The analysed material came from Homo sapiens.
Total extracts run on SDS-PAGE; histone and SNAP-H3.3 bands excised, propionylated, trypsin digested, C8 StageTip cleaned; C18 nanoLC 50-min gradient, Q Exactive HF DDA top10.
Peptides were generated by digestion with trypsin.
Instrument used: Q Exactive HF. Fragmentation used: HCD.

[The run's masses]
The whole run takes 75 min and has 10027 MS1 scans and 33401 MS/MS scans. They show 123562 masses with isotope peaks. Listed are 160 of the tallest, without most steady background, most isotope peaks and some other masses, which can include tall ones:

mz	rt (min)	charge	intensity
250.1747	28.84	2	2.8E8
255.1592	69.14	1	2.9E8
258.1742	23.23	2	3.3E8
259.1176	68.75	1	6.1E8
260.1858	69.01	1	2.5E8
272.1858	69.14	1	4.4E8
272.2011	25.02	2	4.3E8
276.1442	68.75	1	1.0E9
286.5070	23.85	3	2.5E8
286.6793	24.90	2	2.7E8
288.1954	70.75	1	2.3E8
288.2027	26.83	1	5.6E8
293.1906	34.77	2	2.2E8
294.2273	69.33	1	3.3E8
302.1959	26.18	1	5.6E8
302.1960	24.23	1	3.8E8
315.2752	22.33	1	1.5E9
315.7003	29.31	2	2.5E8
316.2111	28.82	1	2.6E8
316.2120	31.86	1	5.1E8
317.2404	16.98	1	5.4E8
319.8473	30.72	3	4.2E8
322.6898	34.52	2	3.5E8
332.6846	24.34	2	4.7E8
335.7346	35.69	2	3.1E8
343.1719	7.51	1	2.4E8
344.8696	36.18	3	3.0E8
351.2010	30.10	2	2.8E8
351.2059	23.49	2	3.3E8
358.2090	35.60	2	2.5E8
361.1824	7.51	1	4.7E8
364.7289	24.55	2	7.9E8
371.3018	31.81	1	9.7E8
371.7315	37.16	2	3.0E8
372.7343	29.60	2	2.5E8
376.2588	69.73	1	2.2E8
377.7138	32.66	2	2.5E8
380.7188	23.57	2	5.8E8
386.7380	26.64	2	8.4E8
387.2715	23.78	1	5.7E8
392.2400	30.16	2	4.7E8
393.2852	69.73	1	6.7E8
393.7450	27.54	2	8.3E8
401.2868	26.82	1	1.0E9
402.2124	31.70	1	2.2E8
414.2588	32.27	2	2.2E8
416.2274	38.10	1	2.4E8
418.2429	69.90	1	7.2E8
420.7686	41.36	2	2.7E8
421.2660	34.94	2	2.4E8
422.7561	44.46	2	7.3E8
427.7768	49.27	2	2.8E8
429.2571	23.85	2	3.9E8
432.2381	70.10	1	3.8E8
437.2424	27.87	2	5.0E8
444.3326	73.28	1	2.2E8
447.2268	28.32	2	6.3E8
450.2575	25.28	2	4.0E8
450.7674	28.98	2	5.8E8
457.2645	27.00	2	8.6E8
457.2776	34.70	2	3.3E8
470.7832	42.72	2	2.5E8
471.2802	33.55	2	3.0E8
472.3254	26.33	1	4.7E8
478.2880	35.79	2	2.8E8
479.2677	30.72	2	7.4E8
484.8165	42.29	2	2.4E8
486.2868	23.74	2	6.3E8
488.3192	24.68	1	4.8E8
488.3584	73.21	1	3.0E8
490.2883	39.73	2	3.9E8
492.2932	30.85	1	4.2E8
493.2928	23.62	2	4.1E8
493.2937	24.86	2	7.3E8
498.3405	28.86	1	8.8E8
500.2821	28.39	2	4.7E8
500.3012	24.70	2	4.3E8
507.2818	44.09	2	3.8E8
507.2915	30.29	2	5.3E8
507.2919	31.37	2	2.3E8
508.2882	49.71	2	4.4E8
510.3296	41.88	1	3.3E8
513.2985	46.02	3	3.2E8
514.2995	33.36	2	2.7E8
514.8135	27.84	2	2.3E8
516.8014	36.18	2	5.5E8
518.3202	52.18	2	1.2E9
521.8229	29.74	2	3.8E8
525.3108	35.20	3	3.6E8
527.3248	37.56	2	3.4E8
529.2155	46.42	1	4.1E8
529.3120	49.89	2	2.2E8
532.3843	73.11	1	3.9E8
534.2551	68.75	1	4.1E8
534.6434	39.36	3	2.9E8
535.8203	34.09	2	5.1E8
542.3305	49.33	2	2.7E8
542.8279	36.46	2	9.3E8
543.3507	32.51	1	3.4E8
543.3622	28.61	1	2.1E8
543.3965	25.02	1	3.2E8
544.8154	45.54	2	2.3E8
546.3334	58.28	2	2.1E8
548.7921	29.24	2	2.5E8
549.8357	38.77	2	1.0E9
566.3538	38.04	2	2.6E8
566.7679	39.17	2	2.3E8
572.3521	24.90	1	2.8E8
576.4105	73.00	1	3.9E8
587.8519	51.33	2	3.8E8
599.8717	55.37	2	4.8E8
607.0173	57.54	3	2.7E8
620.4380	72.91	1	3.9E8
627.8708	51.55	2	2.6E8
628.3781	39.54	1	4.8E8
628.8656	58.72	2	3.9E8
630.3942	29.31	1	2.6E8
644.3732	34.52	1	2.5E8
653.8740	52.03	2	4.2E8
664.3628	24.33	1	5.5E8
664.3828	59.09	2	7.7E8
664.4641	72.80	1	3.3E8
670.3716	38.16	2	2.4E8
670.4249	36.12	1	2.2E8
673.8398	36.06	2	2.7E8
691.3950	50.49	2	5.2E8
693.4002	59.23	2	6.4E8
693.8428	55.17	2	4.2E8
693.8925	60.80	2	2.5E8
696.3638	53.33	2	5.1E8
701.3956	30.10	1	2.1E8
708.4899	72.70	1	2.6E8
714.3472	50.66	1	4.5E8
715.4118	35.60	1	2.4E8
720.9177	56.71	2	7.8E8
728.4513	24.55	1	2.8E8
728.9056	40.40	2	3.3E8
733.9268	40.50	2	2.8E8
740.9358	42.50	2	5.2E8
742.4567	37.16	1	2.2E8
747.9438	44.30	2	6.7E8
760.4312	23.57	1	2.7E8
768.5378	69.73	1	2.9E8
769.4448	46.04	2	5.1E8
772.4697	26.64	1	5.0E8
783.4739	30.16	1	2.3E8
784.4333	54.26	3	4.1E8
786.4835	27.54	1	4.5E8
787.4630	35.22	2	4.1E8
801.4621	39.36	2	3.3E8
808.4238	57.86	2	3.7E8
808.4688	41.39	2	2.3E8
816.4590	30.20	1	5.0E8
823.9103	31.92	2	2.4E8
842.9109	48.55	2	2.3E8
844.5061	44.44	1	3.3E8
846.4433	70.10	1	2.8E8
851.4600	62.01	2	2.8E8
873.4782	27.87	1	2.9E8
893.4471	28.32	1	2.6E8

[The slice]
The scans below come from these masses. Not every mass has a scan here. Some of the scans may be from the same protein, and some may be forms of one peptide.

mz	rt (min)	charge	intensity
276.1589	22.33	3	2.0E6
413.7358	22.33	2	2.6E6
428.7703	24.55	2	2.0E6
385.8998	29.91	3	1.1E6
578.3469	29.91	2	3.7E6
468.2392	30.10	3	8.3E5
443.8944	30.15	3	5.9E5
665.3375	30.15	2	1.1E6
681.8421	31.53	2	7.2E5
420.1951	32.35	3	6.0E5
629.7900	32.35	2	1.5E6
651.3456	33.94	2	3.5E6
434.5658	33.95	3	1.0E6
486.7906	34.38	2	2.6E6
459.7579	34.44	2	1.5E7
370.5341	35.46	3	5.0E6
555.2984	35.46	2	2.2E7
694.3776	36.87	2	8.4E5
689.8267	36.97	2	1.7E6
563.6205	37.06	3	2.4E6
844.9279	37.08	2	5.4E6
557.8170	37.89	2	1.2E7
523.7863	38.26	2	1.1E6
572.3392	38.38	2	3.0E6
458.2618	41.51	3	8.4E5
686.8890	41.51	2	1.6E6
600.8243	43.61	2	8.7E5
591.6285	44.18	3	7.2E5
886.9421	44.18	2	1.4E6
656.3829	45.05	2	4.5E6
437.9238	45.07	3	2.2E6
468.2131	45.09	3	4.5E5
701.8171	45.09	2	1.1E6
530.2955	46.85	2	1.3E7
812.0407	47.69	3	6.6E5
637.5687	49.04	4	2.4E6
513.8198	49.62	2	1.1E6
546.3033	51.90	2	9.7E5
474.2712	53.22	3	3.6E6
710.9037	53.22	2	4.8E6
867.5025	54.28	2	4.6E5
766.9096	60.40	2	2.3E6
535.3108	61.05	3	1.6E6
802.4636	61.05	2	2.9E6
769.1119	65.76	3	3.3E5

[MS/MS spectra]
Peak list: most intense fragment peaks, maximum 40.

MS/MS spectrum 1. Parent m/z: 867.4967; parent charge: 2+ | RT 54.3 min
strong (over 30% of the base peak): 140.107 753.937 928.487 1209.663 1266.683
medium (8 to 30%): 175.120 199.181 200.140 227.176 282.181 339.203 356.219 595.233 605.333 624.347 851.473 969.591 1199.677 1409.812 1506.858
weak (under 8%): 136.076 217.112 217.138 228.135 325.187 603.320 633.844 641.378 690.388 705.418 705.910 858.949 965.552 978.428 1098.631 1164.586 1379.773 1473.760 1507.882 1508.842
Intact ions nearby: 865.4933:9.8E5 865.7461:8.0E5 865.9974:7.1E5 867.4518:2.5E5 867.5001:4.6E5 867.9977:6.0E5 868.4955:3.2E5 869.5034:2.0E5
Annotated peaks: no assignments
Peptide matches: not identified

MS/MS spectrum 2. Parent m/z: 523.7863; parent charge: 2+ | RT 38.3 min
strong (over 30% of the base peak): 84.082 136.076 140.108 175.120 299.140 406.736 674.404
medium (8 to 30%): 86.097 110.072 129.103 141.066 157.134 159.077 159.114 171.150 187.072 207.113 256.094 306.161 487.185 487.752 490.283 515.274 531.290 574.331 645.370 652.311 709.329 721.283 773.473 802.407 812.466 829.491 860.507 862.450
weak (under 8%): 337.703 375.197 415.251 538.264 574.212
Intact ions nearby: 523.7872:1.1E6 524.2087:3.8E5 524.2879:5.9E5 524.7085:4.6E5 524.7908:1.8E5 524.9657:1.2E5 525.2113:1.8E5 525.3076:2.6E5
Annotated peaks: 175.120 (y1 +R) | 306.161 (y2 +M) | 490.283 (y3 +K(+56.03)) | 674.404 (y4 +K(+56.03)) | 337.703 (y4++) | 773.473 (y5 +V) | 860.507 (y6 +S) | 187.072 (b2 +GE) | 256.094 (b3-H2O) | 159.077 (a2) | 515.274 (p-NH3++)
Peptide matches:
  GESVK(+56.03)K(+56.03)MR, fairly confident, 90%

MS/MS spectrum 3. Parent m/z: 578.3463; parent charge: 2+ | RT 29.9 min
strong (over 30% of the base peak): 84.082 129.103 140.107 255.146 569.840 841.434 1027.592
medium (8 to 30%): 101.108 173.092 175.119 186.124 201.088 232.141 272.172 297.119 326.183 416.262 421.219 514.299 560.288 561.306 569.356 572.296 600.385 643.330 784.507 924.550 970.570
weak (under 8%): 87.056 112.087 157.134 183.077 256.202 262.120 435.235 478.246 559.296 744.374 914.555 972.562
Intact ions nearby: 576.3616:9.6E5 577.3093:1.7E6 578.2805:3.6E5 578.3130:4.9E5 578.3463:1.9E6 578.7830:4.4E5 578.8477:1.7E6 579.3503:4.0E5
Annotated peaks: 175.119 (y1 +R) | 232.141 (y2 +G) | 416.262 (y3 +K(+56.03)) | 600.385 (y5 +LA) | 784.507 (y6 +K(+56.03)) | 924.550 (b8) | 112.087 (imm R-NH3)
Peptide matches:
  AAQTK(+56.03)LAK(+56.03)GR, fairly confident, 90%

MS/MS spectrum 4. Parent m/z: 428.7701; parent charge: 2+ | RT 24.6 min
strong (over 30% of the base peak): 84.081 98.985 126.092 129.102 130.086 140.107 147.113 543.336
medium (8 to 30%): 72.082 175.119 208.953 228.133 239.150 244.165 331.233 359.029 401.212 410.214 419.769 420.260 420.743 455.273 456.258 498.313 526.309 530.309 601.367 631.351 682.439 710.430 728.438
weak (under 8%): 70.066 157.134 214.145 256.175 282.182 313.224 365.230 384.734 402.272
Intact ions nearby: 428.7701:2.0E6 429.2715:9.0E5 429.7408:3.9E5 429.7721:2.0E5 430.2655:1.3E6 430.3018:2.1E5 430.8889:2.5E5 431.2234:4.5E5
Annotated peaks: 147.113 (y1 +K) | 331.233 (y2 +K(+56.03)) | 402.272 (y3 +A) | 601.367 (y5 +AQ) | 256.175 (b2 +VR) | 455.273 (b4 +AQ) | 526.309 (b5 +A) | 710.430 (b6 +K(+56.03)) | 129.102 (y1-H2O) | 130.086 (y1-NH3) | 313.224 (y2-H2O) | 239.150 (b2-NH3) | 498.313 (a5) | 682.439 (a6) | 419.769 (p-H2O++) | 420.260 (p-NH3++) | 72.082 (imm V) | 84.081 (imm K-NH3)
Peptide matches:
  VRAQAK(+56.03)K, fairly confident, 90%

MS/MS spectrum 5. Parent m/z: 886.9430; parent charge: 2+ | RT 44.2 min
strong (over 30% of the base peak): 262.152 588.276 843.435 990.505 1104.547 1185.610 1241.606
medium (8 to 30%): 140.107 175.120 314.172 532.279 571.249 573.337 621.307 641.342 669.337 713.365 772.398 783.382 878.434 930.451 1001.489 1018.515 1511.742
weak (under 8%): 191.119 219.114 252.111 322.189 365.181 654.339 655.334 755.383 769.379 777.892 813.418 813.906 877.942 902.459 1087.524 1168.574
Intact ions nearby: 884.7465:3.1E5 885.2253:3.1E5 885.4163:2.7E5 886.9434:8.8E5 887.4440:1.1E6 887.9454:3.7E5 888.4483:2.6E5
Annotated peaks: 175.120 (y1 +R) | 262.152 (y2 +S) | 588.276 (y5 +PND) | 772.398 (y6 +K(+56.03)) | 843.435 (y7 +A) | 990.505 (y8 +F) | 1104.547 (y9 +N) | 1241.606 (y10 +H) | 621.307 (y10++) | 713.365 (y11++ +K(+56.03)) | 777.892 (y12++ +E) | 219.114 (b2 +FA) | 532.279 (b4 +EK(+56.03)) | 669.337 (b5 +H) | 783.382 (b6 +N) | 930.451 (b7 +F) | 1001.489 (b8 +A) | 1185.610 (b9 +K(+56.03)) | 1511.742 (b12 +PND) | 571.249 (y5-NH3) | 1087.524 (y9-NH3) | 769.379 (y12-NH3++) | 1168.574 (b9-NH3) | 191.119 (a2) | 641.342 (a5) | 755.383 (a6) | 902.459 (a7) | 877.942 (p-H2O++) | 878.434 (p-NH3++) | 252.111 (internal HN) | 314.172 (internal EK(+56.03)) | 322.189 (internal K(+56.03)H)
Peptide matches:
  FAEK(+56.03)HNFAK(+56.03)PNDSR, fairly confident, 90%

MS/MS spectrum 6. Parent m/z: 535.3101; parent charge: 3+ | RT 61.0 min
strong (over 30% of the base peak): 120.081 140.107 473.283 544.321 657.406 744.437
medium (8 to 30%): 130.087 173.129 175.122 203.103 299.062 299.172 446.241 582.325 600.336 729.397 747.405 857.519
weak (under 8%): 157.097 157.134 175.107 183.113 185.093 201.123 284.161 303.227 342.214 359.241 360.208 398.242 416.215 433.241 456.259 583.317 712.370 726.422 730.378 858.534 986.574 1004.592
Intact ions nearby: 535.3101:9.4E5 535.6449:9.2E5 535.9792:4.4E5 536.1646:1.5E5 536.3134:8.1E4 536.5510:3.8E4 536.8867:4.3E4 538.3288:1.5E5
Annotated peaks: 359.241 (y2 +K(+56.03)R) | 473.283 (y3 +N) | 544.321 (y4 +A) | 657.406 (y5 +L) | 744.437 (y6 +S) | 857.519 (y7 +L) | 1004.592 (y8 +F) | 203.103 (b2 +TT) | 416.215 (b4 +VN) | 600.336 (b5 +K(+56.03)) | 747.405 (b6 +F) | 342.214 (y2-NH3) | 456.259 (y3-NH3) | 726.422 (y6-H2O) | 986.574 (y8-H2O) | 185.093 (b2-H2O) | 284.161 (b3-H2O) | 582.325 (b5-H2O) | 729.397 (b6-H2O) | 730.378 (b6-NH3) | 175.107 (a2) | 173.129 (internal TV-CO) | 183.113 (internal TV-H2O) | 201.123 (internal TV) | 299.172 (internal NK(+56.03)) | 398.242 (internal VNK(+56.03)) | 446.241 (internal NK(+56.03)F) | 120.081 (imm F)
Peptide matches:
  TTVNK(+56.03)FLSLANK(+56.03)R, fairly confident, 90%

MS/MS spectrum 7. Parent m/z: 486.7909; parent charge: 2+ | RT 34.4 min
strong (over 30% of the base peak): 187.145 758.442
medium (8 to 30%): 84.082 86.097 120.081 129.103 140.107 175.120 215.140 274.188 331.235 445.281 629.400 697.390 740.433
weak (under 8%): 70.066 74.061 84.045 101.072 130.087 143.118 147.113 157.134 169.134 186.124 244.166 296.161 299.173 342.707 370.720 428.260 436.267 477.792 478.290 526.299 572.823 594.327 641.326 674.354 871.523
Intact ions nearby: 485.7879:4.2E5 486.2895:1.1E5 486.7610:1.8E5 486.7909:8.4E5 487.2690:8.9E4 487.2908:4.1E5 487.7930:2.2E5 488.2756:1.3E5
Annotated peaks: 147.113 (y1 +K) | 331.235 (y2 +K(+56.03)) | 445.281 (y3 +N) | 629.400 (y4 +K(+56.03)) | 758.442 (y5 +E) | 871.523 (y6 +L) | 436.267 (y6++) | 215.140 (b2 +TL) | 129.103 (y1-H2O) | 130.087 (y1-NH3) | 740.433 (y5-H2O) | 370.720 (y5-H2O++) | 74.061 (a1) | 187.145 (a2) | 299.173 (internal K(+56.03)N) | 84.045 (imm E-H2O) | 84.082 (imm K-NH3) | 86.097 (imm L/I)
Peptide matches:
  TLEK(+56.03)NK(+56.03)K, fairly confident, 90%

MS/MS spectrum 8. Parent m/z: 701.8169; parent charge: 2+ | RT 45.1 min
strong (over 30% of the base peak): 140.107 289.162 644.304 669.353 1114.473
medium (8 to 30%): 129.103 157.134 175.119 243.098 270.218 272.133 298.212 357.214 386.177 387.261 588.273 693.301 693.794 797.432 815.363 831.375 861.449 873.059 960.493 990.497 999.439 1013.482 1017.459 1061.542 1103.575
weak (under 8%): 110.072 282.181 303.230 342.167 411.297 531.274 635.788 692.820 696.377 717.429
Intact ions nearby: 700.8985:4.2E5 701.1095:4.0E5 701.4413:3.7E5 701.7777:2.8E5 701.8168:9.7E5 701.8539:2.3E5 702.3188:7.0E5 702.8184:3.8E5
Annotated peaks: 175.119 (y1 +R) | 289.162 (y2 +N) | 588.273 (y5 +PSD) | 831.375 (y7 +GW) | 1017.459 (y8 +W) | 644.304 (y10++ +NR) | 386.177 (b3 +DNR) | 815.363 (b6 +WGW) | 999.439 (b8 +PS) | 1114.473 (b9 +D) | 272.133 (y2-NH3) | 635.788 (y10-NH3++) | 693.301 (p-NH3++)
Peptide matches:
  DNRWGWPSDNR, confident, 99%

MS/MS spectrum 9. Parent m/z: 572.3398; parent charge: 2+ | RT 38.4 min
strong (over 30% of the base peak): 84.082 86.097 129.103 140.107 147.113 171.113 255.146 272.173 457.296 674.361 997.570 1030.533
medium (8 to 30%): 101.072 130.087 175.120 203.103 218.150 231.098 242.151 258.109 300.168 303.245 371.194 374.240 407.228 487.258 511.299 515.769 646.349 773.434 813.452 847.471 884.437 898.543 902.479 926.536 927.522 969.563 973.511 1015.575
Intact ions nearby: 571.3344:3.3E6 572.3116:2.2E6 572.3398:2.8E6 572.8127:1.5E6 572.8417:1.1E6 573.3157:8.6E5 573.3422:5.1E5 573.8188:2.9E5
Annotated peaks: 147.113 (y1 +K) | 218.150 (y2 +A) | 457.296 (y7++) | 231.098 (b2 +TE) | 813.452 (b6) | 407.228 (b6++) | 926.536 (b7 +L) | 997.570 (b8 +A) | 129.103 (y1-H2O) | 130.087 (y1-NH3) | 203.103 (a2) | 898.543 (a7) | 84.082 (imm K-NH3) | 86.097 (imm L/I)
Peptide matches:
  TEIREK(+56.03)LAK, fairly confident, 85%

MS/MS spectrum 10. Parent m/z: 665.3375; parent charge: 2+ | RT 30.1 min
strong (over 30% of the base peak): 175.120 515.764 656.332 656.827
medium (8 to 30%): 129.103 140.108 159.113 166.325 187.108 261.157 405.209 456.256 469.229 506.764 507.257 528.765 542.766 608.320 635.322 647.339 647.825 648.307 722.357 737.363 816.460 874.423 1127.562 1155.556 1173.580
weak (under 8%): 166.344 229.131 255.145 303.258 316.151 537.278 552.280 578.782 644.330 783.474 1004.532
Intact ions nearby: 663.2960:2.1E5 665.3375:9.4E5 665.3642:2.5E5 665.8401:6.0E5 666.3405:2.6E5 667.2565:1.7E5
Annotated peaks: 175.120 (y1 +R) | 537.278 (y5) | 608.320 (y6 +A) | 737.363 (y7 +E) | 874.423 (y8 +H) | 515.764 (y9++ +R) | 456.256 (b3 +K(+56.03)DR) | 722.357 (b5 +HE) | 469.229 (b8++ +ASG) | 542.766 (b9++ +F) | 1155.556 (b10 +A) | 229.131 (y2-NH3) | 506.764 (y9-H2O++) | 507.257 (y9-NH3++) | 1127.562 (a10) | 656.332 (p-H2O++) | 656.827 (p-NH3++)
Peptide matches:
  K(+56.03)DRHEASGFAR, leaning, 75%
  (+56.03)-KDRHEASGFAR, doubtful, 10%
Same sequence; the site is what is uncertain.

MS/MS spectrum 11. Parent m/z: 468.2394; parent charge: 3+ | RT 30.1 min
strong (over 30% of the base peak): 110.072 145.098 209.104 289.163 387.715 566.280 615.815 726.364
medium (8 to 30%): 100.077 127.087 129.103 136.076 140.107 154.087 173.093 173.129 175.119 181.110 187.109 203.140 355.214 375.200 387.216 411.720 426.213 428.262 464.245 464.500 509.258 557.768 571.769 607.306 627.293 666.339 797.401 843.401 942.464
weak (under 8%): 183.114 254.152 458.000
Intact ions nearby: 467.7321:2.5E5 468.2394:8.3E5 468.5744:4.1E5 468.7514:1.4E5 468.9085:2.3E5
Annotated peaks: 175.119 (y1 +R) | 289.163 (y2 +N) | 387.715 (y6++) | 509.258 (y8++ +QD) | 566.280 (y9++ +N) | 615.815 (y10++ +V) | 666.339 (y11++ +T) | 173.093 (b2 +AT) | 607.306 (y10-NH3++) | 254.152 (b3-H2O) | 145.098 (a2)
Peptide matches:
  ATVNQDTRLDNR, confident, 99%

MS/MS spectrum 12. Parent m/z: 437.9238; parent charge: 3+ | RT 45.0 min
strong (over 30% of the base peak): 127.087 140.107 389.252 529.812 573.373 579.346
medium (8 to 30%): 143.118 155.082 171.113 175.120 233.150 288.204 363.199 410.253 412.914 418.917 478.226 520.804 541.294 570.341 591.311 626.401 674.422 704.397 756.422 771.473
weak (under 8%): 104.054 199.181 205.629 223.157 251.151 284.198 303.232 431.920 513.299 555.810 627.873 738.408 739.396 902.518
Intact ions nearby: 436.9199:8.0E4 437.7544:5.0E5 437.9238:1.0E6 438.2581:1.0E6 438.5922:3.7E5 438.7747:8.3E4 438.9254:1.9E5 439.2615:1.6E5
Annotated peaks: 175.120 (y1 +R) | 288.204 (y2 +L) | 389.252 (y3 +T) | 573.373 (y4 +K(+56.03)) | 674.422 (y5 +T) | 771.473 (y6 +P) | 902.518 (y7 +M) | 529.812 (y8++ +R) | 579.346 (y9++ +V) | 627.873 (y10++ +P) | 418.917 (y10+++) | 155.082 (b2 +GP) | 410.253 (b4 +VR) | 205.629 (b4++) | 541.294 (b5 +M) | 739.396 (b7 +PT) | 520.804 (y8-H2O++) | 570.341 (y9-H2O++) | 127.087 (a2) | 513.299 (a5) | 431.920 (p-H2O+++) | 104.054 (imm M)
Peptide matches:
  GPVRMPTK(+56.03)TLR, fairly confident, 90%

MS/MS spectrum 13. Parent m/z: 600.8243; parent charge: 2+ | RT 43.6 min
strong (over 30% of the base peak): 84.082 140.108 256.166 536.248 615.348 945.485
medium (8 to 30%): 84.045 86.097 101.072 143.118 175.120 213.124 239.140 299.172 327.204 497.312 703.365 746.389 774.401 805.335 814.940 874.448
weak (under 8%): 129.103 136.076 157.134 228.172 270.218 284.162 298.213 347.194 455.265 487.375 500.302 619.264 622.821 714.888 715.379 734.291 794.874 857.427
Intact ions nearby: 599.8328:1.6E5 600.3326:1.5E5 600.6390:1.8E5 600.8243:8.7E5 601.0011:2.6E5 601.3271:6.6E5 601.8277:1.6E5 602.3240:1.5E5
Annotated peaks: 175.120 (y1 +R) | 615.348 (y5) | 746.389 (y6 +M) | 874.448 (y7 +Q) | 945.485 (y8 +A) | 256.166 (b2 +AK(+56.03)) | 327.204 (b3 +A) | 455.265 (b4 +Q) | 299.172 (y5-H2O++) | 857.427 (y7-NH3) | 239.140 (b2-NH3) | 228.172 (a2) | 84.045 (imm E-H2O) | 86.097 (imm L/I) | 101.072 (imm Q)
Peptide matches:
  AK(+56.03)AQMPTIER, fairly confident, 90%

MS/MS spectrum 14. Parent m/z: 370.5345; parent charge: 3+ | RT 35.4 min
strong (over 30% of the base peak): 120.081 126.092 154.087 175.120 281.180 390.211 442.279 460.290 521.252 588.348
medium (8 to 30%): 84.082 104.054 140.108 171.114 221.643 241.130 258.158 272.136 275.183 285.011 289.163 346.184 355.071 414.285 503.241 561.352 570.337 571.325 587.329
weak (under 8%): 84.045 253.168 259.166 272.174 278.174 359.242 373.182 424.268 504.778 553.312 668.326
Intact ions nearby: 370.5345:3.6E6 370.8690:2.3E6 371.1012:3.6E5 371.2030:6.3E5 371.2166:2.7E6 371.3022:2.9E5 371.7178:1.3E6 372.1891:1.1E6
Annotated peaks: 175.120 (y1 +R) | 289.163 (y2 +N) | 390.211 (y3 +T) | 521.252 (y4 +M) | 668.326 (y5 +F) | 504.778 (y7++ +RK(+56.03)) | 258.158 (b2 +TR) | 442.279 (b3 +K(+56.03)) | 221.643 (b3++) | 272.136 (y2-NH3) | 373.182 (y3-NH3) | 503.241 (y4-H2O) | 241.130 (b2-NH3) | 424.268 (b3-H2O) | 414.285 (a3) | 104.054 (imm M) | 120.081 (imm F)
Peptide matches:
  TRK(+56.03)FMTNR, fairly confident, 90%

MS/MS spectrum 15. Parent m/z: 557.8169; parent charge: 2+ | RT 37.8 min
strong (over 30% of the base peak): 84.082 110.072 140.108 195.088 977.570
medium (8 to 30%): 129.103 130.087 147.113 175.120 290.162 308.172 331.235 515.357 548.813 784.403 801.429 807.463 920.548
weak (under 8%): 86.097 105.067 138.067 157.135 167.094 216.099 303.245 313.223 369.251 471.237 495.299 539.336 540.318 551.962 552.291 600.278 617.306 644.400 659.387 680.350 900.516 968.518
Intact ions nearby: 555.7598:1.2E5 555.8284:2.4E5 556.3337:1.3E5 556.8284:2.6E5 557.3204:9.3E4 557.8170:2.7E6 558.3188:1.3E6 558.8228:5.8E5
Annotated peaks: 147.113 (y1 +K) | 331.235 (y2 +K(+56.03)) | 515.357 (y3 +K(+56.03)) | 644.400 (y4 +E) | 807.463 (y5 +Y) | 920.548 (y6 +L) | 977.570 (y7 +G) | 195.088 (b2 +HG) | 308.172 (b3 +L) | 471.237 (b4 +Y) | 600.278 (b5 +E) | 784.403 (b6 +K(+56.03)) | 968.518 (b7 +K(+56.03)) | 129.103 (y1-H2O) | 130.087 (y1-NH3) | 313.223 (y2-H2O) | 290.162 (b3-H2O) | 167.094 (a2) | 548.813 (p-H2O++) | 369.251 (internal K(+56.03)K(+56.03)) | 84.082 (imm K-NH3) | 86.097 (imm L/I) | 110.072 (imm H)
Peptide matches:
  HGLYEK(+56.03)K(+56.03)K, fairly confident, 90%

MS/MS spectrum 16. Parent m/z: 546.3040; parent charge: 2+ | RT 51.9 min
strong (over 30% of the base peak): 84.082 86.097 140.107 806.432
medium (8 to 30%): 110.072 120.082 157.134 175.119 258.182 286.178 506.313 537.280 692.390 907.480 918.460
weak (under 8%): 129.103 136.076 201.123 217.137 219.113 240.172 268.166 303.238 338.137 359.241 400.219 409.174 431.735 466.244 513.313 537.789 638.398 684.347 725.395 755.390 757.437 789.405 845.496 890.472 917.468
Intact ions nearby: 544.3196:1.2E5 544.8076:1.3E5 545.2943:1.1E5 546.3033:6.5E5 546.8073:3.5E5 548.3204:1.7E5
Annotated peaks: 175.119 (y1 +R) | 359.241 (y2 +K(+56.03)) | 506.313 (y3 +F) | 692.390 (y4 +W) | 806.432 (y5 +N) | 907.480 (y6 +T) | 286.178 (b2 +K(+56.03)T) | 400.219 (b3 +N) | 789.405 (y5-NH3) | 268.166 (b2-H2O) | 157.134 (a1) | 258.182 (a2) | 537.789 (p-NH3++) | 120.082 (imm F)
Peptide matches:
  K(+56.03)TNWFK(+56.03)R, fairly confident, 90%

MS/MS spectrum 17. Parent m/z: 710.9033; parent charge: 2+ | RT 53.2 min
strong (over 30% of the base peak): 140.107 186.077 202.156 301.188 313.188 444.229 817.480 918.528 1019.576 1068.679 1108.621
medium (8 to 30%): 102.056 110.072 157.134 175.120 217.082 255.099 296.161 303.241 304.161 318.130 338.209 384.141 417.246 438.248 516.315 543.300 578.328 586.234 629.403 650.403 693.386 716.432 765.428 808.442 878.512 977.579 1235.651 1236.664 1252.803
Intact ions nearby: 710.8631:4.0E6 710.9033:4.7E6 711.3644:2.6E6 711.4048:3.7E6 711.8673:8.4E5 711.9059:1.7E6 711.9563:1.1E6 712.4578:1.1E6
Annotated peaks: 301.188 (y3 +PGK) | 438.248 (y4 +H) | 650.403 (y6 +VL) | 765.428 (y7 +D) | 878.512 (y8 +I) | 977.579 (y9 +V) | 1108.621 (y10 +M) | 313.188 (b2 +K(+56.03)Q) | 444.229 (b3 +M) | 543.300 (b4 +V) | 296.161 (b2-NH3) | 157.134 (a1) | 110.072 (imm H)
Peptide matches:
  K(+56.03)QMVIDVLHPGK, fairly confident, 90%

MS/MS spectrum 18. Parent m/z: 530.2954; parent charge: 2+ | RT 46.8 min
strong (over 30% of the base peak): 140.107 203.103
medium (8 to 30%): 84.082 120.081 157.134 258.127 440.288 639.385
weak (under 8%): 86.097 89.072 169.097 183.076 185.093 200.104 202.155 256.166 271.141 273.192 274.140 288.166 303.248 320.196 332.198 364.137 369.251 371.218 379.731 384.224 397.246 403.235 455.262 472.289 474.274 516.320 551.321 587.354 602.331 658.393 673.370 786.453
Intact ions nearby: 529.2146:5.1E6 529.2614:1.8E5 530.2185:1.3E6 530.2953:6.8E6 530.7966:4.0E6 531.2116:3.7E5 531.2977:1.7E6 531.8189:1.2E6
Annotated peaks: 203.103 (y2 +PS) | 274.140 (y3 +A) | 200.104 (b2 +AQ) | 271.141 (b3 +A) | 455.262 (b4 +K(+56.03)) | 639.385 (b5 +K(+56.03)) | 320.196 (b5++) | 786.453 (b6 +F) | 185.093 (y2-H2O) | 183.076 (b2-NH3) | 169.097 (internal AP) | 256.166 (internal AK(+56.03)) | 332.198 (internal K(+56.03)F) | 369.251 (internal K(+56.03)K(+56.03)) | 384.224 (internal QAK(+56.03)) | 403.235 (internal K(+56.03)FA) | 440.288 (internal AK(+56.03)K(+56.03)) | 516.320 (internal K(+56.03)K(+56.03)F) | 587.354 (internal AK(+56.03)K(+56.03)F) | 120.081 (imm F)
Peptide matches:
  AQAK(+56.03)K(+56.03)FAPS, fairly confident, 90%

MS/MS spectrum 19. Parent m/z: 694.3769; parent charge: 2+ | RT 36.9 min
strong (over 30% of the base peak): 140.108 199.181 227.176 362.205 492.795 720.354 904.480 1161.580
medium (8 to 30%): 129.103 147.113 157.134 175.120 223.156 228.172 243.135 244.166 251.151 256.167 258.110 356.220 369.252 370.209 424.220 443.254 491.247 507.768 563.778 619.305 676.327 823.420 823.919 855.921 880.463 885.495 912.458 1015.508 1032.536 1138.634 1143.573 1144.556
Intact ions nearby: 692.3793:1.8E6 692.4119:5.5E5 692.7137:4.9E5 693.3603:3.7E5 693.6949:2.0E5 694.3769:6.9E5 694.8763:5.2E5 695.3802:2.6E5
Annotated peaks: 147.113 (y1 +K) | 362.205 (y3 +SQ) | 491.247 (y4 +E) | 619.305 (y5 +Q) | 720.354 (y6 +T) | 904.480 (y7 +K(+56.03)) | 1032.536 (y8 +Q) | 1161.580 (y9 +E) | 227.176 (b2 +LL) | 356.220 (b3 +E) | 129.103 (y1-H2O) | 1015.508 (y8-NH3) | 507.768 (y8-H2O++) | 1143.573 (y9-H2O) | 1144.556 (y9-NH3) | 199.181 (a2) | 243.135 (internal LE) | 258.110 (internal EQ)
Peptide matches:
  LLEQK(+56.03)TQESQK, fairly confident, 90%

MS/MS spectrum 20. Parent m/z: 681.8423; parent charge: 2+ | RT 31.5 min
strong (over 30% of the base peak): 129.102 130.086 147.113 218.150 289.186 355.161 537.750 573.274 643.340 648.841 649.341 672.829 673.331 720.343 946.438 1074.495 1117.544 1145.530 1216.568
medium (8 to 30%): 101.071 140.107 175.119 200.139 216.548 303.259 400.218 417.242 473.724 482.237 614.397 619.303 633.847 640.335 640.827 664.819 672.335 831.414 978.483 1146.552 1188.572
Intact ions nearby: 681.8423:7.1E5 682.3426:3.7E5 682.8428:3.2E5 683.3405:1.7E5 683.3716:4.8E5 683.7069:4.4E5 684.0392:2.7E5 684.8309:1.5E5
Annotated peaks: 147.113 (y1 +K) | 218.150 (y2 +A) | 289.186 (y3 +A) | 417.242 (y4 +Q) | 643.340 (y6 +PE) | 831.414 (y8 +ST) | 978.483 (y9 +F) | 720.343 (b6) | 946.438 (b8 +PE) | 473.724 (b8++) | 1074.495 (b9 +Q) | 537.750 (b9++) | 1145.530 (b10 +A) | 573.274 (b10++) | 1216.568 (b11 +A) | 129.102 (y1-H2O) | 130.086 (y1-NH3) | 200.139 (y2-H2O) | 400.218 (y4-NH3) | 1117.544 (a10) | 1188.572 (a11) | 672.829 (p-H2O++) | 673.331 (p-NH3++) | 355.161 (internal PEQ) | 101.071 (imm Q)
Peptide matches:
  NNRFSTPEQAAK, confident, 99%

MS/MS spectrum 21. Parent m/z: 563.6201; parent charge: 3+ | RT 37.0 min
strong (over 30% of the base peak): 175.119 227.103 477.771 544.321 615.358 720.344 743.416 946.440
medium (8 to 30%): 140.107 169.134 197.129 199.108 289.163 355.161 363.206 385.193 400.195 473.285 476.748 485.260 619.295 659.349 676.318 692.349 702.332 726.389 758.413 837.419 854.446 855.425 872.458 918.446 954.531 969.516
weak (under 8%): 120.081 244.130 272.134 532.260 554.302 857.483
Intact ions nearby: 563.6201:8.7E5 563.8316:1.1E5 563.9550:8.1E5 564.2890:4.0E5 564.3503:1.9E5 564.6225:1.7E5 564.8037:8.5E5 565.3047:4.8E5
Compared with scan 20, this peptide measures about 326.17 Da heavier. The peaks in common include scan 20's b6 and b8. Shifted by that mass: scan 20's y1 to 473.285 (y3 here), y2 to 544.321 (y4 here), y3 to 615.358 (y5 here), y4 to 743.416 (y6 here), y6 to 969.516 (y8 here).
Annotated peaks: 175.119 (y1 +R) | 289.163 (y2 +N) | 473.285 (y3 +K(+56.03)) | 544.321 (y4 +A) | 615.358 (y5 +A) | 743.416 (y6 +Q) | 872.458 (y7 +E) | 969.516 (y8 +P) | 485.260 (y8++) | 385.193 (b3 +NNR) | 532.260 (b4 +F) | 619.295 (b5 +S) | 720.344 (b6 +T) | 946.440 (b8 +PE) | 272.134 (y2-NH3) | 726.389 (y6-NH3) | 854.446 (y7-H2O) | 855.425 (y7-NH3) | 476.748 (y8-NH3++) | 702.332 (b6-H2O) | 400.195 (b7-H2O++) | 692.349 (a6) | 918.446 (a8) | 199.108 (internal TP) | 227.103 (internal PE) | 355.161 (internal PEQ) | 120.081 (imm F)
Peptide matches:
  NNRFSTPEQAAK(+56.03)NR, fairly confident, 90%

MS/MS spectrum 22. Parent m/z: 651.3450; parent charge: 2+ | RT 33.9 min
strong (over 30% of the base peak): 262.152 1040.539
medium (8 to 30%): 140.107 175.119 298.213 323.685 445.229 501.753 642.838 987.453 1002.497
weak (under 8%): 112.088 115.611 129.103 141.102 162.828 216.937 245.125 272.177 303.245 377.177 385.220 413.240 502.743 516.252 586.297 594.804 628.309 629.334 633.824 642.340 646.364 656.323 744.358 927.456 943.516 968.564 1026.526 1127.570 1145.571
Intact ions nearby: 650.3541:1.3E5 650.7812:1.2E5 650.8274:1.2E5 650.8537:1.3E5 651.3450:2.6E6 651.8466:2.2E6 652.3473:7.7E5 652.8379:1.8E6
Annotated peaks: 175.119 (y1 +R) | 262.152 (y2 +S) | 377.177 (y3 +D) | 646.364 (y5 +LR) | 323.685 (y5++) | 445.229 (y7++ +QD) | 502.743 (y8++ +D) | 594.804 (y9++ +K(+56.03)) | 298.213 (b2 +LK(+56.03)) | 413.240 (b3 +D) | 656.323 (b5 +QD) | 1040.539 (b8 +LRD) | 1127.570 (b9 +S) | 245.125 (y2-NH3) | 516.252 (y4-NH3) | 629.334 (y5-NH3) | 744.358 (y6-NH3) | 987.453 (y8-NH3) | 642.340 (p-H2O++) | 642.838 (p-NH3++) | 385.220 (internal DLR) | 112.088 (imm R-NH3)
Peptide matches:
  LK(+56.03)DQDLRDSR, fairly confident, 90%

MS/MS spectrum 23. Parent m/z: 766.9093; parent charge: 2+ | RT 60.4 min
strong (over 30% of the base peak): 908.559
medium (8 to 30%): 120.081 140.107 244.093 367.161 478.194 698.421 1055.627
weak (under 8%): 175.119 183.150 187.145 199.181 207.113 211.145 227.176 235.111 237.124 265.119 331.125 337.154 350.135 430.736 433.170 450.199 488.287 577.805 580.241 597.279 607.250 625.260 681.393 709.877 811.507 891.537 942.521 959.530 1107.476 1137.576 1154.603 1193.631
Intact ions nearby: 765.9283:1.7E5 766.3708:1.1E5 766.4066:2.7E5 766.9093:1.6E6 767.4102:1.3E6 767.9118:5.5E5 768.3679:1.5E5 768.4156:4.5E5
Annotated peaks: 175.119 (y1 +R) | 488.287 (y3 +K(+56.03)E) | 698.421 (y5 +PL) | 811.507 (y6 +L) | 908.559 (y7 +P) | 1055.627 (y8 +F) | 235.111 (b2 +FS) | 350.135 (b3 +D) | 478.194 (b4 +Q) | 625.260 (b5 +F) | 681.393 (y5-NH3) | 891.537 (y7-NH3) | 607.250 (b5-H2O) | 207.113 (a2) | 450.199 (a4) | 183.150 (internal PL-CO) | 211.145 (internal PL) | 244.093 (internal DQ) | 331.125 (internal SDQ) | 120.081 (imm F)
Peptide matches:
  FSDQFPLPLK(+56.03)ER, fairly confident, 90%

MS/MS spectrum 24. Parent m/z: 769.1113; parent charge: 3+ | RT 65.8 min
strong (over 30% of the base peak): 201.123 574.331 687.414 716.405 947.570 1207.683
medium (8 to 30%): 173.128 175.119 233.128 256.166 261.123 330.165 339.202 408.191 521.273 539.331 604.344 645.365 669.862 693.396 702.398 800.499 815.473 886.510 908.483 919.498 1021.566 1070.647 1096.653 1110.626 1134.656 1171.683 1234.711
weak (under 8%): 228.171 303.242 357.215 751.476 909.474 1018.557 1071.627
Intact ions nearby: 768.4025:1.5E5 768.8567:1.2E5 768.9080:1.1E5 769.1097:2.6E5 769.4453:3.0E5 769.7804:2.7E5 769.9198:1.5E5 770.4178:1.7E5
Annotated peaks: 175.119 (y1 +R) | 574.331 (y5) | 687.414 (y6 +L) | 800.499 (y7 +L) | 947.570 (y8 +F) | 1110.626 (y9 +Y) | 1207.683 (y10 +P) | 604.344 (y10++) | 669.862 (y11++ +M) | 173.128 (internal SL-CO) | 201.123 (internal SL) | 233.128 (internal PY-CO) | 261.123 (internal PY) | 408.191 (internal PYF) | 521.273 (internal PYFL)
Peptide matches:
  QPSLK(+56.03)RSLMPYFLLTQAVR at M+1, tentative, 40%

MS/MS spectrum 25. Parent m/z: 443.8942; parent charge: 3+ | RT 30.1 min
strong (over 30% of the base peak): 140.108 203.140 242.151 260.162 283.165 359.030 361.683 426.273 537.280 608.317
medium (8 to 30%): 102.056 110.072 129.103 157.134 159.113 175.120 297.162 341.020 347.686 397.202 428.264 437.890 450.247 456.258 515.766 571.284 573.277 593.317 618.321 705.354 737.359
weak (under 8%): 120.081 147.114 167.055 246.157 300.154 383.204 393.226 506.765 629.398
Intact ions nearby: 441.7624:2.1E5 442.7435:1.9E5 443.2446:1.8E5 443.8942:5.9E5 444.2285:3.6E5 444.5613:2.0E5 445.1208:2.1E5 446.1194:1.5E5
Annotated peaks: 175.120 (y1 +R) | 246.157 (y2 +A) | 393.226 (y3 +F) | 450.247 (y4 +G) | 537.280 (y5 +S) | 608.317 (y6 +A) | 737.359 (y7 +E) | 515.766 (y9++ +RH) | 573.277 (y10++ +D) | 300.154 (b2 +K(+56.03)D) | 456.258 (b3 +R) | 593.317 (b4 +H) | 297.162 (b4++) | 361.683 (b5++ +E) | 397.202 (b6++ +A) | 157.134 (a1) | 428.264 (a3) | 437.890 (p-H2O+++) | 102.056 (imm E) | 110.072 (imm H) | 120.081 (imm F)
Peptide matches:
  K(+56.03)DRHEASGFAR, leaning, 65%
  (+56.03)-KDRHEASGFAR, doubtful, 25%
Same sequence; the site is what is uncertain.

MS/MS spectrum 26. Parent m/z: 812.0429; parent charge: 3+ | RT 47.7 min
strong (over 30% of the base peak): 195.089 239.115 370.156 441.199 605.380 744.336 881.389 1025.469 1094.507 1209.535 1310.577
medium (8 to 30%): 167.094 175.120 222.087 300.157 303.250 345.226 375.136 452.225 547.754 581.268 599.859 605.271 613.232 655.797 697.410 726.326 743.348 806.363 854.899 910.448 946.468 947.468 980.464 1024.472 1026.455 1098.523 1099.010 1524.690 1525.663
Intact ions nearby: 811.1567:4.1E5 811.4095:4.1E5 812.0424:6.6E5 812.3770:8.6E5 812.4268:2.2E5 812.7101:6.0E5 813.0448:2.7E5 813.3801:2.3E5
Annotated peaks: 175.120 (y1 +R) | 452.225 (y3 +NY) | 581.268 (y4 +E) | 744.336 (y5 +Y) | 881.389 (y6 +H) | 441.199 (y6++) | 980.464 (y7 +V) | 1094.507 (y8 +N) | 547.754 (y8++) | 854.899 (y13++) | 1098.523 (y17++) | 239.115 (b2 +TH) | 370.156 (b3 +M) | 613.232 (b5 +QD) | 726.326 (b6 +L) | 1026.455 (b8 +K(+57.02)D) | 1024.472 (y16-NH3++) | 806.363 (p-NH3+++) | 375.136 (internal MQD)
Peptide matches:
  THMQDLK(+57.02)DVTNNVHYENYR, leaning, 70%

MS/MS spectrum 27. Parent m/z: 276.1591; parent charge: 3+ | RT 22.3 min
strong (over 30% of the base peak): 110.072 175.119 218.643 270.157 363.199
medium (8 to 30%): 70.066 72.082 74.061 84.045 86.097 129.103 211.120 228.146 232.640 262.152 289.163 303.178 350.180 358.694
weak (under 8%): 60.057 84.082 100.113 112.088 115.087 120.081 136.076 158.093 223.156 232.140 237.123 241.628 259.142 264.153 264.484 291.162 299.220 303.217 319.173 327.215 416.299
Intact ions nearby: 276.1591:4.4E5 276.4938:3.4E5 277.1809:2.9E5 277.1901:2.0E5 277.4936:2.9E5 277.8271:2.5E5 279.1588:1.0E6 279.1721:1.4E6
Annotated peaks: 175.119 (y1 +R) | 262.152 (y2 +S) | 363.199 (y3 +T) | 228.146 (b2 +AR) | 327.215 (b3 +V) | 232.640 (b4++ +H) | 158.093 (y1-NH3) | 241.628 (y4-H2O++) | 291.162 (y5-H2O++) | 211.120 (b2-NH3) | 299.220 (a3) | 270.157 (p-H2O+++) | 72.082 (imm V) | 74.061 (imm T) | 110.072 (imm H) | 112.088 (imm R-NH3)
Peptide matches:
  ARVHTSR, confident, 99%

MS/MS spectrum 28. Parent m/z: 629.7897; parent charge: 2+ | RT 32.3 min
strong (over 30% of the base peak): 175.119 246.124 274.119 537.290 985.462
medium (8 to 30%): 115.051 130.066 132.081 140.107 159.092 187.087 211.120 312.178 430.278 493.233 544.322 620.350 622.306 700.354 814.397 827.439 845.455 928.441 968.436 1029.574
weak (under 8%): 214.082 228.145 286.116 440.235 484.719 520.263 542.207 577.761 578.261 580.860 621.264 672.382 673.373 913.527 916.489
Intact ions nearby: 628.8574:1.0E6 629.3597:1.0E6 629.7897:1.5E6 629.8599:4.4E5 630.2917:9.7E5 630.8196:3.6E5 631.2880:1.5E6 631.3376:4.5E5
Annotated peaks: 175.119 (y1 +R) | 312.178 (y2 +H) | 440.235 (y3 +Q) | 537.290 (y4 +P) | 700.354 (y5 +Y) | 814.397 (y6 +N) | 928.441 (y7 +N) | 985.462 (y8 +G) | 493.233 (y8++) | 274.119 (b2 +SW) | 520.263 (y4-NH3) | 968.436 (y8-NH3) | 484.719 (y8-NH3++) | 577.761 (y9-NH3++) | 246.124 (a2) | 286.116 (internal GNN) | 159.092 (imm W) | 578.261 (y9-NH3++ isotope)
Peptide matches:
  SWGNNYPQHR, confident, 99%

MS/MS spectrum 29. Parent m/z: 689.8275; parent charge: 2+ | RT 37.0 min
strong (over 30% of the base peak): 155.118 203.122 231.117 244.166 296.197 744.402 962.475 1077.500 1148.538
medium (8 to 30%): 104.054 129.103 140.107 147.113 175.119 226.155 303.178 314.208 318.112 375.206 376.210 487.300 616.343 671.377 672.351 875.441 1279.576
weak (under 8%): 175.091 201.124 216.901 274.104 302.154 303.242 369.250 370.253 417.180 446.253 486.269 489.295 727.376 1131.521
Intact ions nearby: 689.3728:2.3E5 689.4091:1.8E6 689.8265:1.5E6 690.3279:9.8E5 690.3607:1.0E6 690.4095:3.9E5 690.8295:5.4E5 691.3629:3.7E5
Annotated peaks: 175.119 (y1 +R) | 303.178 (y2 +Q) | 487.300 (y3 +K(+56.03)) | 616.343 (y4 +E) | 744.402 (y5 +Q) | 875.441 (y6 +M) | 962.475 (y7 +S) | 1077.500 (y8 +D) | 1148.538 (y9 +A) | 1279.576 (y10 +M) | 231.117 (b2 +VM) | 302.154 (b3 +A) | 417.180 (b4 +D) | 727.376 (y5-NH3) | 1131.521 (y9-NH3) | 203.122 (a2) | 274.104 (internal ADS) | 318.112 (internal MAD) | 104.054 (imm M)
Peptide matches:
  VMADSMQEK(+56.03)QR, fairly confident, 90%

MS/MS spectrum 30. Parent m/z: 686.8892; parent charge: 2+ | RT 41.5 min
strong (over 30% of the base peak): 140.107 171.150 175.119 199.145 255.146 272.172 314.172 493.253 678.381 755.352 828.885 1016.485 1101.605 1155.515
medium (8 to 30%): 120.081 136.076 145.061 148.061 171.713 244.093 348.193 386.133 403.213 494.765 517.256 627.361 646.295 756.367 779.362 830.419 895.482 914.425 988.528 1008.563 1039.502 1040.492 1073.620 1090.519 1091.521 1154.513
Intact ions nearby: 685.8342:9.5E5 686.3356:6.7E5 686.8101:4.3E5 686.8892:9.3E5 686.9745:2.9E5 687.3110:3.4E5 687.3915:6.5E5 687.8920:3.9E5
Annotated peaks: 175.119 (y1 +R) | 272.172 (y2 +P) | 627.361 (y5 +NQL) | 348.193 (b2 +YK(+56.03)) | 988.528 (b7) | 494.765 (b7++) | 1101.605 (b8 +L) | 255.146 (y2-NH3) | 895.482 (y7-NH3) | 1008.563 (y8-NH3) | 1073.620 (a8) | 678.381 (p-NH3++) | 136.076 (imm Y)
Peptide matches:
  YK(+56.03)LRENQLPR, fairly confident, 85%

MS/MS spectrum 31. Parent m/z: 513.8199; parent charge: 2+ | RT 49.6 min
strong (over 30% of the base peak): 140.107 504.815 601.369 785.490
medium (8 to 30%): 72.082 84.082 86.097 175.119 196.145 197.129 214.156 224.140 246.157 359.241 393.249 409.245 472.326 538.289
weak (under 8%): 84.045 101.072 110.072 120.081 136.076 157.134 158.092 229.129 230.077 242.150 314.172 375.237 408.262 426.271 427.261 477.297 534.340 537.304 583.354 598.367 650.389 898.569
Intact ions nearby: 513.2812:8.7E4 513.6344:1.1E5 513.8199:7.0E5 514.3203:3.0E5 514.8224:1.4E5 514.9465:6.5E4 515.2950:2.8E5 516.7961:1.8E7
Annotated peaks: 175.119 (y1 +R) | 246.157 (y2 +A) | 359.241 (y3 +L) | 472.326 (y4 +I) | 601.369 (y5 +E) | 785.490 (y6 +K(+56.03)) | 393.249 (y6++) | 898.569 (y7 +L) | 242.150 (b2 +QL) | 426.271 (b3 +K(+56.03)) | 158.092 (y1-NH3) | 229.129 (y2-NH3) | 583.354 (y5-H2O) | 224.140 (b2-H2O) | 408.262 (b3-H2O) | 409.245 (b3-NH3) | 537.304 (b4-H2O) | 538.289 (b4-NH3) | 650.389 (b5-H2O) | 101.072 (a1) | 214.156 (a2) | 504.815 (p-H2O++) | 314.172 (internal K(+56.03)E) | 84.045 (imm E-H2O) | 86.097 (imm L/I)
Peptide matches:
  QLK(+56.03)EILAR, fairly confident, 90%

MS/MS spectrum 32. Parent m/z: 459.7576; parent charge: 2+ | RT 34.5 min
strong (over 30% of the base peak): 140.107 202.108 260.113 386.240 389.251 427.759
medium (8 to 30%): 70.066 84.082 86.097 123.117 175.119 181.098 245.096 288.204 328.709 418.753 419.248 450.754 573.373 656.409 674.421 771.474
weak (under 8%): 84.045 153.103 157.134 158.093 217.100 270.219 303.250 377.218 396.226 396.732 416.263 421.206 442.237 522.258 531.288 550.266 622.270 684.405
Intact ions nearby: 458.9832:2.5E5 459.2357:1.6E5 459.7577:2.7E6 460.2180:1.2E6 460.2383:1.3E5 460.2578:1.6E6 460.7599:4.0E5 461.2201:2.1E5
Against scan 12, this peptide measures about 393.25 Da lighter. The peaks in common include scan 12's y1, y2, y3, y4, y5 and y6.
Annotated peaks: 175.119 (y1 +R) | 288.204 (y2 +L) | 389.251 (y3 +T) | 573.373 (y4 +K(+56.03)) | 674.421 (y5 +T) | 771.474 (y6 +P) | 386.240 (y6++) | 245.096 (b2 +M(+15.99)P) | 158.093 (y1-NH3) | 656.409 (y5-H2O) | 328.709 (y5-H2O++) | 181.098 (b2-CH4SO) | 217.100 (a2) | 427.759 (p-CH4SO++) | 450.754 (p-H2O++) | 70.066 (imm P) | 86.097 (imm L/I)
Peptide matches:
  M(+15.99)PTK(+56.03)TLR, fairly confident, 90%

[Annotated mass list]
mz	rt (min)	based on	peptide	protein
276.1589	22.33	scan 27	ARVHTSR	DARS1
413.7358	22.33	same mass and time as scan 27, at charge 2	ARVHTSR	DARS1
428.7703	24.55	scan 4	VRAQAK(+56.03)K	UBE2I
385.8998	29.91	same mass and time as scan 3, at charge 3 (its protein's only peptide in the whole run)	AAQTK(+56.03)LAK(+56.03)GR	CFAP99 (rests on one peptide)
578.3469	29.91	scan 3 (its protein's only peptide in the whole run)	AAQTK(+56.03)LAK(+56.03)GR	CFAP99 (rests on one peptide)
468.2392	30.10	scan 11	ATVNQDTRLDNR	DARS1
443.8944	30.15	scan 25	K(+56.03)DRHEASGFAR (site uncertain)	RBM17
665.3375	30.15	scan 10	K(+56.03)DRHEASGFAR (site uncertain)	RBM17
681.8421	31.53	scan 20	NNRFSTPEQAAK	HNRNPL
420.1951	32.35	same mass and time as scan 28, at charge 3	SWGNNYPQHR	RAMAC (or a close relative)
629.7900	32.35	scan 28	SWGNNYPQHR	RAMAC (or a close relative)
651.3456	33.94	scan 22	LK(+56.03)DQDLRDSR	NOL7
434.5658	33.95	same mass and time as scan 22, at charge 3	LK(+56.03)DQDLRDSR	NOL7
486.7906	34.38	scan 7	TLEK(+56.03)NK(+56.03)K	SEPTIN7
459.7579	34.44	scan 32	M(+15.99)PTK(+56.03)TLR	RPS20
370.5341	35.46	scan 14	TRK(+56.03)FMTNR	RPS24
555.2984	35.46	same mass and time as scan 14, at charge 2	TRK(+56.03)FMTNR	RPS24
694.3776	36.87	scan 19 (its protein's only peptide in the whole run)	LLEQK(+56.03)TQESQK	ZNF207 (rests on one peptide)
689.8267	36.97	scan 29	VMADSMQEK(+56.03)QR	CASP4
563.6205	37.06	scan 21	NNRFSTPEQAAK(+56.03)NR	HNRNPL
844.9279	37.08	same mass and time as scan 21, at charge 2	NNRFSTPEQAAK(+56.03)NR	HNRNPL
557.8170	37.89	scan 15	HGLYEK(+56.03)K(+56.03)K	RPS24
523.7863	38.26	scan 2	GESVK(+56.03)K(+56.03)MR	PCBP2
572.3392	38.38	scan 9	TEIREK(+56.03)LAK	RPS24
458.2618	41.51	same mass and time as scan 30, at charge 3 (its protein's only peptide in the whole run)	YK(+56.03)LRENQLPR	POLR2E (rests on one peptide)
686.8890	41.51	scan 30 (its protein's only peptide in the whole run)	YK(+56.03)LRENQLPR	POLR2E (rests on one peptide)
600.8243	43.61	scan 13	AK(+56.03)AQMPTIER	CASP4 (or a close relative)
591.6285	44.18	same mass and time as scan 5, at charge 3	FAEK(+56.03)HNFAK(+56.03)PNDSR	THG1L
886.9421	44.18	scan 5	FAEK(+56.03)HNFAK(+56.03)PNDSR	THG1L
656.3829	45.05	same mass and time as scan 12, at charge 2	GPVRMPTK(+56.03)TLR	RPS20
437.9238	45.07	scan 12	GPVRMPTK(+56.03)TLR	RPS20
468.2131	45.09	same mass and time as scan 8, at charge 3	DNRWGWPSDNR	RAMAC (or a close relative)
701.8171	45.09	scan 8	DNRWGWPSDNR	RAMAC (or a close relative)
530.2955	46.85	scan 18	AQAK(+56.03)K(+56.03)FAPS	UBE2I
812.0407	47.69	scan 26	THMQDLK(+57.02)DVTNNVHYENYR (uncertain)	SEPTIN7, if the peptide is right
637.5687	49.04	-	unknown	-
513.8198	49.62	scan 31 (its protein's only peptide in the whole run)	QLK(+56.03)EILAR	RFFL (or a close relative) (rests on one peptide)
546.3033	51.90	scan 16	K(+56.03)TNWFK(+56.03)R	THG1L
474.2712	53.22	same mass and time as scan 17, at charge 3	K(+56.03)QMVIDVLHPGK	RPS24
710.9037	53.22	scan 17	K(+56.03)QMVIDVLHPGK	RPS24
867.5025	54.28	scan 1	unknown	-
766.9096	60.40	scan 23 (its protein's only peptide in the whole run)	FSDQFPLPLK(+56.03)ER	TNPO1 (rests on one peptide)
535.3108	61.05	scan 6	TTVNK(+56.03)FLSLANK(+56.03)R	NOL7
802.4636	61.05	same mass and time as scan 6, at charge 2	TTVNK(+56.03)FLSLANK(+56.03)R	NOL7
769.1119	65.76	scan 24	QPSLK(+56.03)RSLMPYFLLTQAVR at M+1 (only a guess)	PSMD3, if the peptide is right

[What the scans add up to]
- Scans 4 and 18: 2 peptides of SUMO-conjugating enzyme UBC9 (UBE2I, P63279). These scans cover residues 148-158 of its 158 residues.
- Scans 5 and 16: 2 peptides of Probable tRNA(His) guanylyltransferase (THG1L, Q9NWX6). These scans cover residues 65-78 and 114-120 of its 298 residues.
- Scans 6 and 22: 2 peptides of U3 small nucleolar RNA-associated protein NOL7 (NOL7, Q9UMY1). These scans cover residues 177-186 and 206-218 of its 257 residues.
- Scans 8 and 28: 2 peptides of RNA guanine-N7 methyltransferase activating subunit (RAMAC, Q9BTL3). These scans cover residues 68-78 and 86-95 of its 118 residues. Each could also come from a close relative.
- Scans 9, 14, 15 and 17: 4 peptides of Small ribosomal subunit protein eS24 (RPS24, P62847). These scans cover residues 9-16, 21-32, 38-46 and 94-101 of its 133 residues.
- Scans 11 and 27: 2 peptides of Aspartate--tRNA ligase, cytoplasmic (DARS1, P14868). These scans cover residues 64-70 and 172-183 of its 501 residues.
- Scans 12 and 32: 2 peptides of Small ribosomal subunit protein uS10 (RPS20, P60866). These scans cover residues 52-62 of its 119 residues.
- Scans 13 and 29: 2 peptides of Caspase-4 (CASP4, P49662). These scans cover residues 56-66 and 355-364 of its 377 residues. 1 of the peptides could also come from a close relative.
- Scans 20 and 21: 2 peptides of Heterogeneous nuclear ribonucleoprotein L (HNRNPL, P14866). These scans cover residues 482-495 of its 589 residues.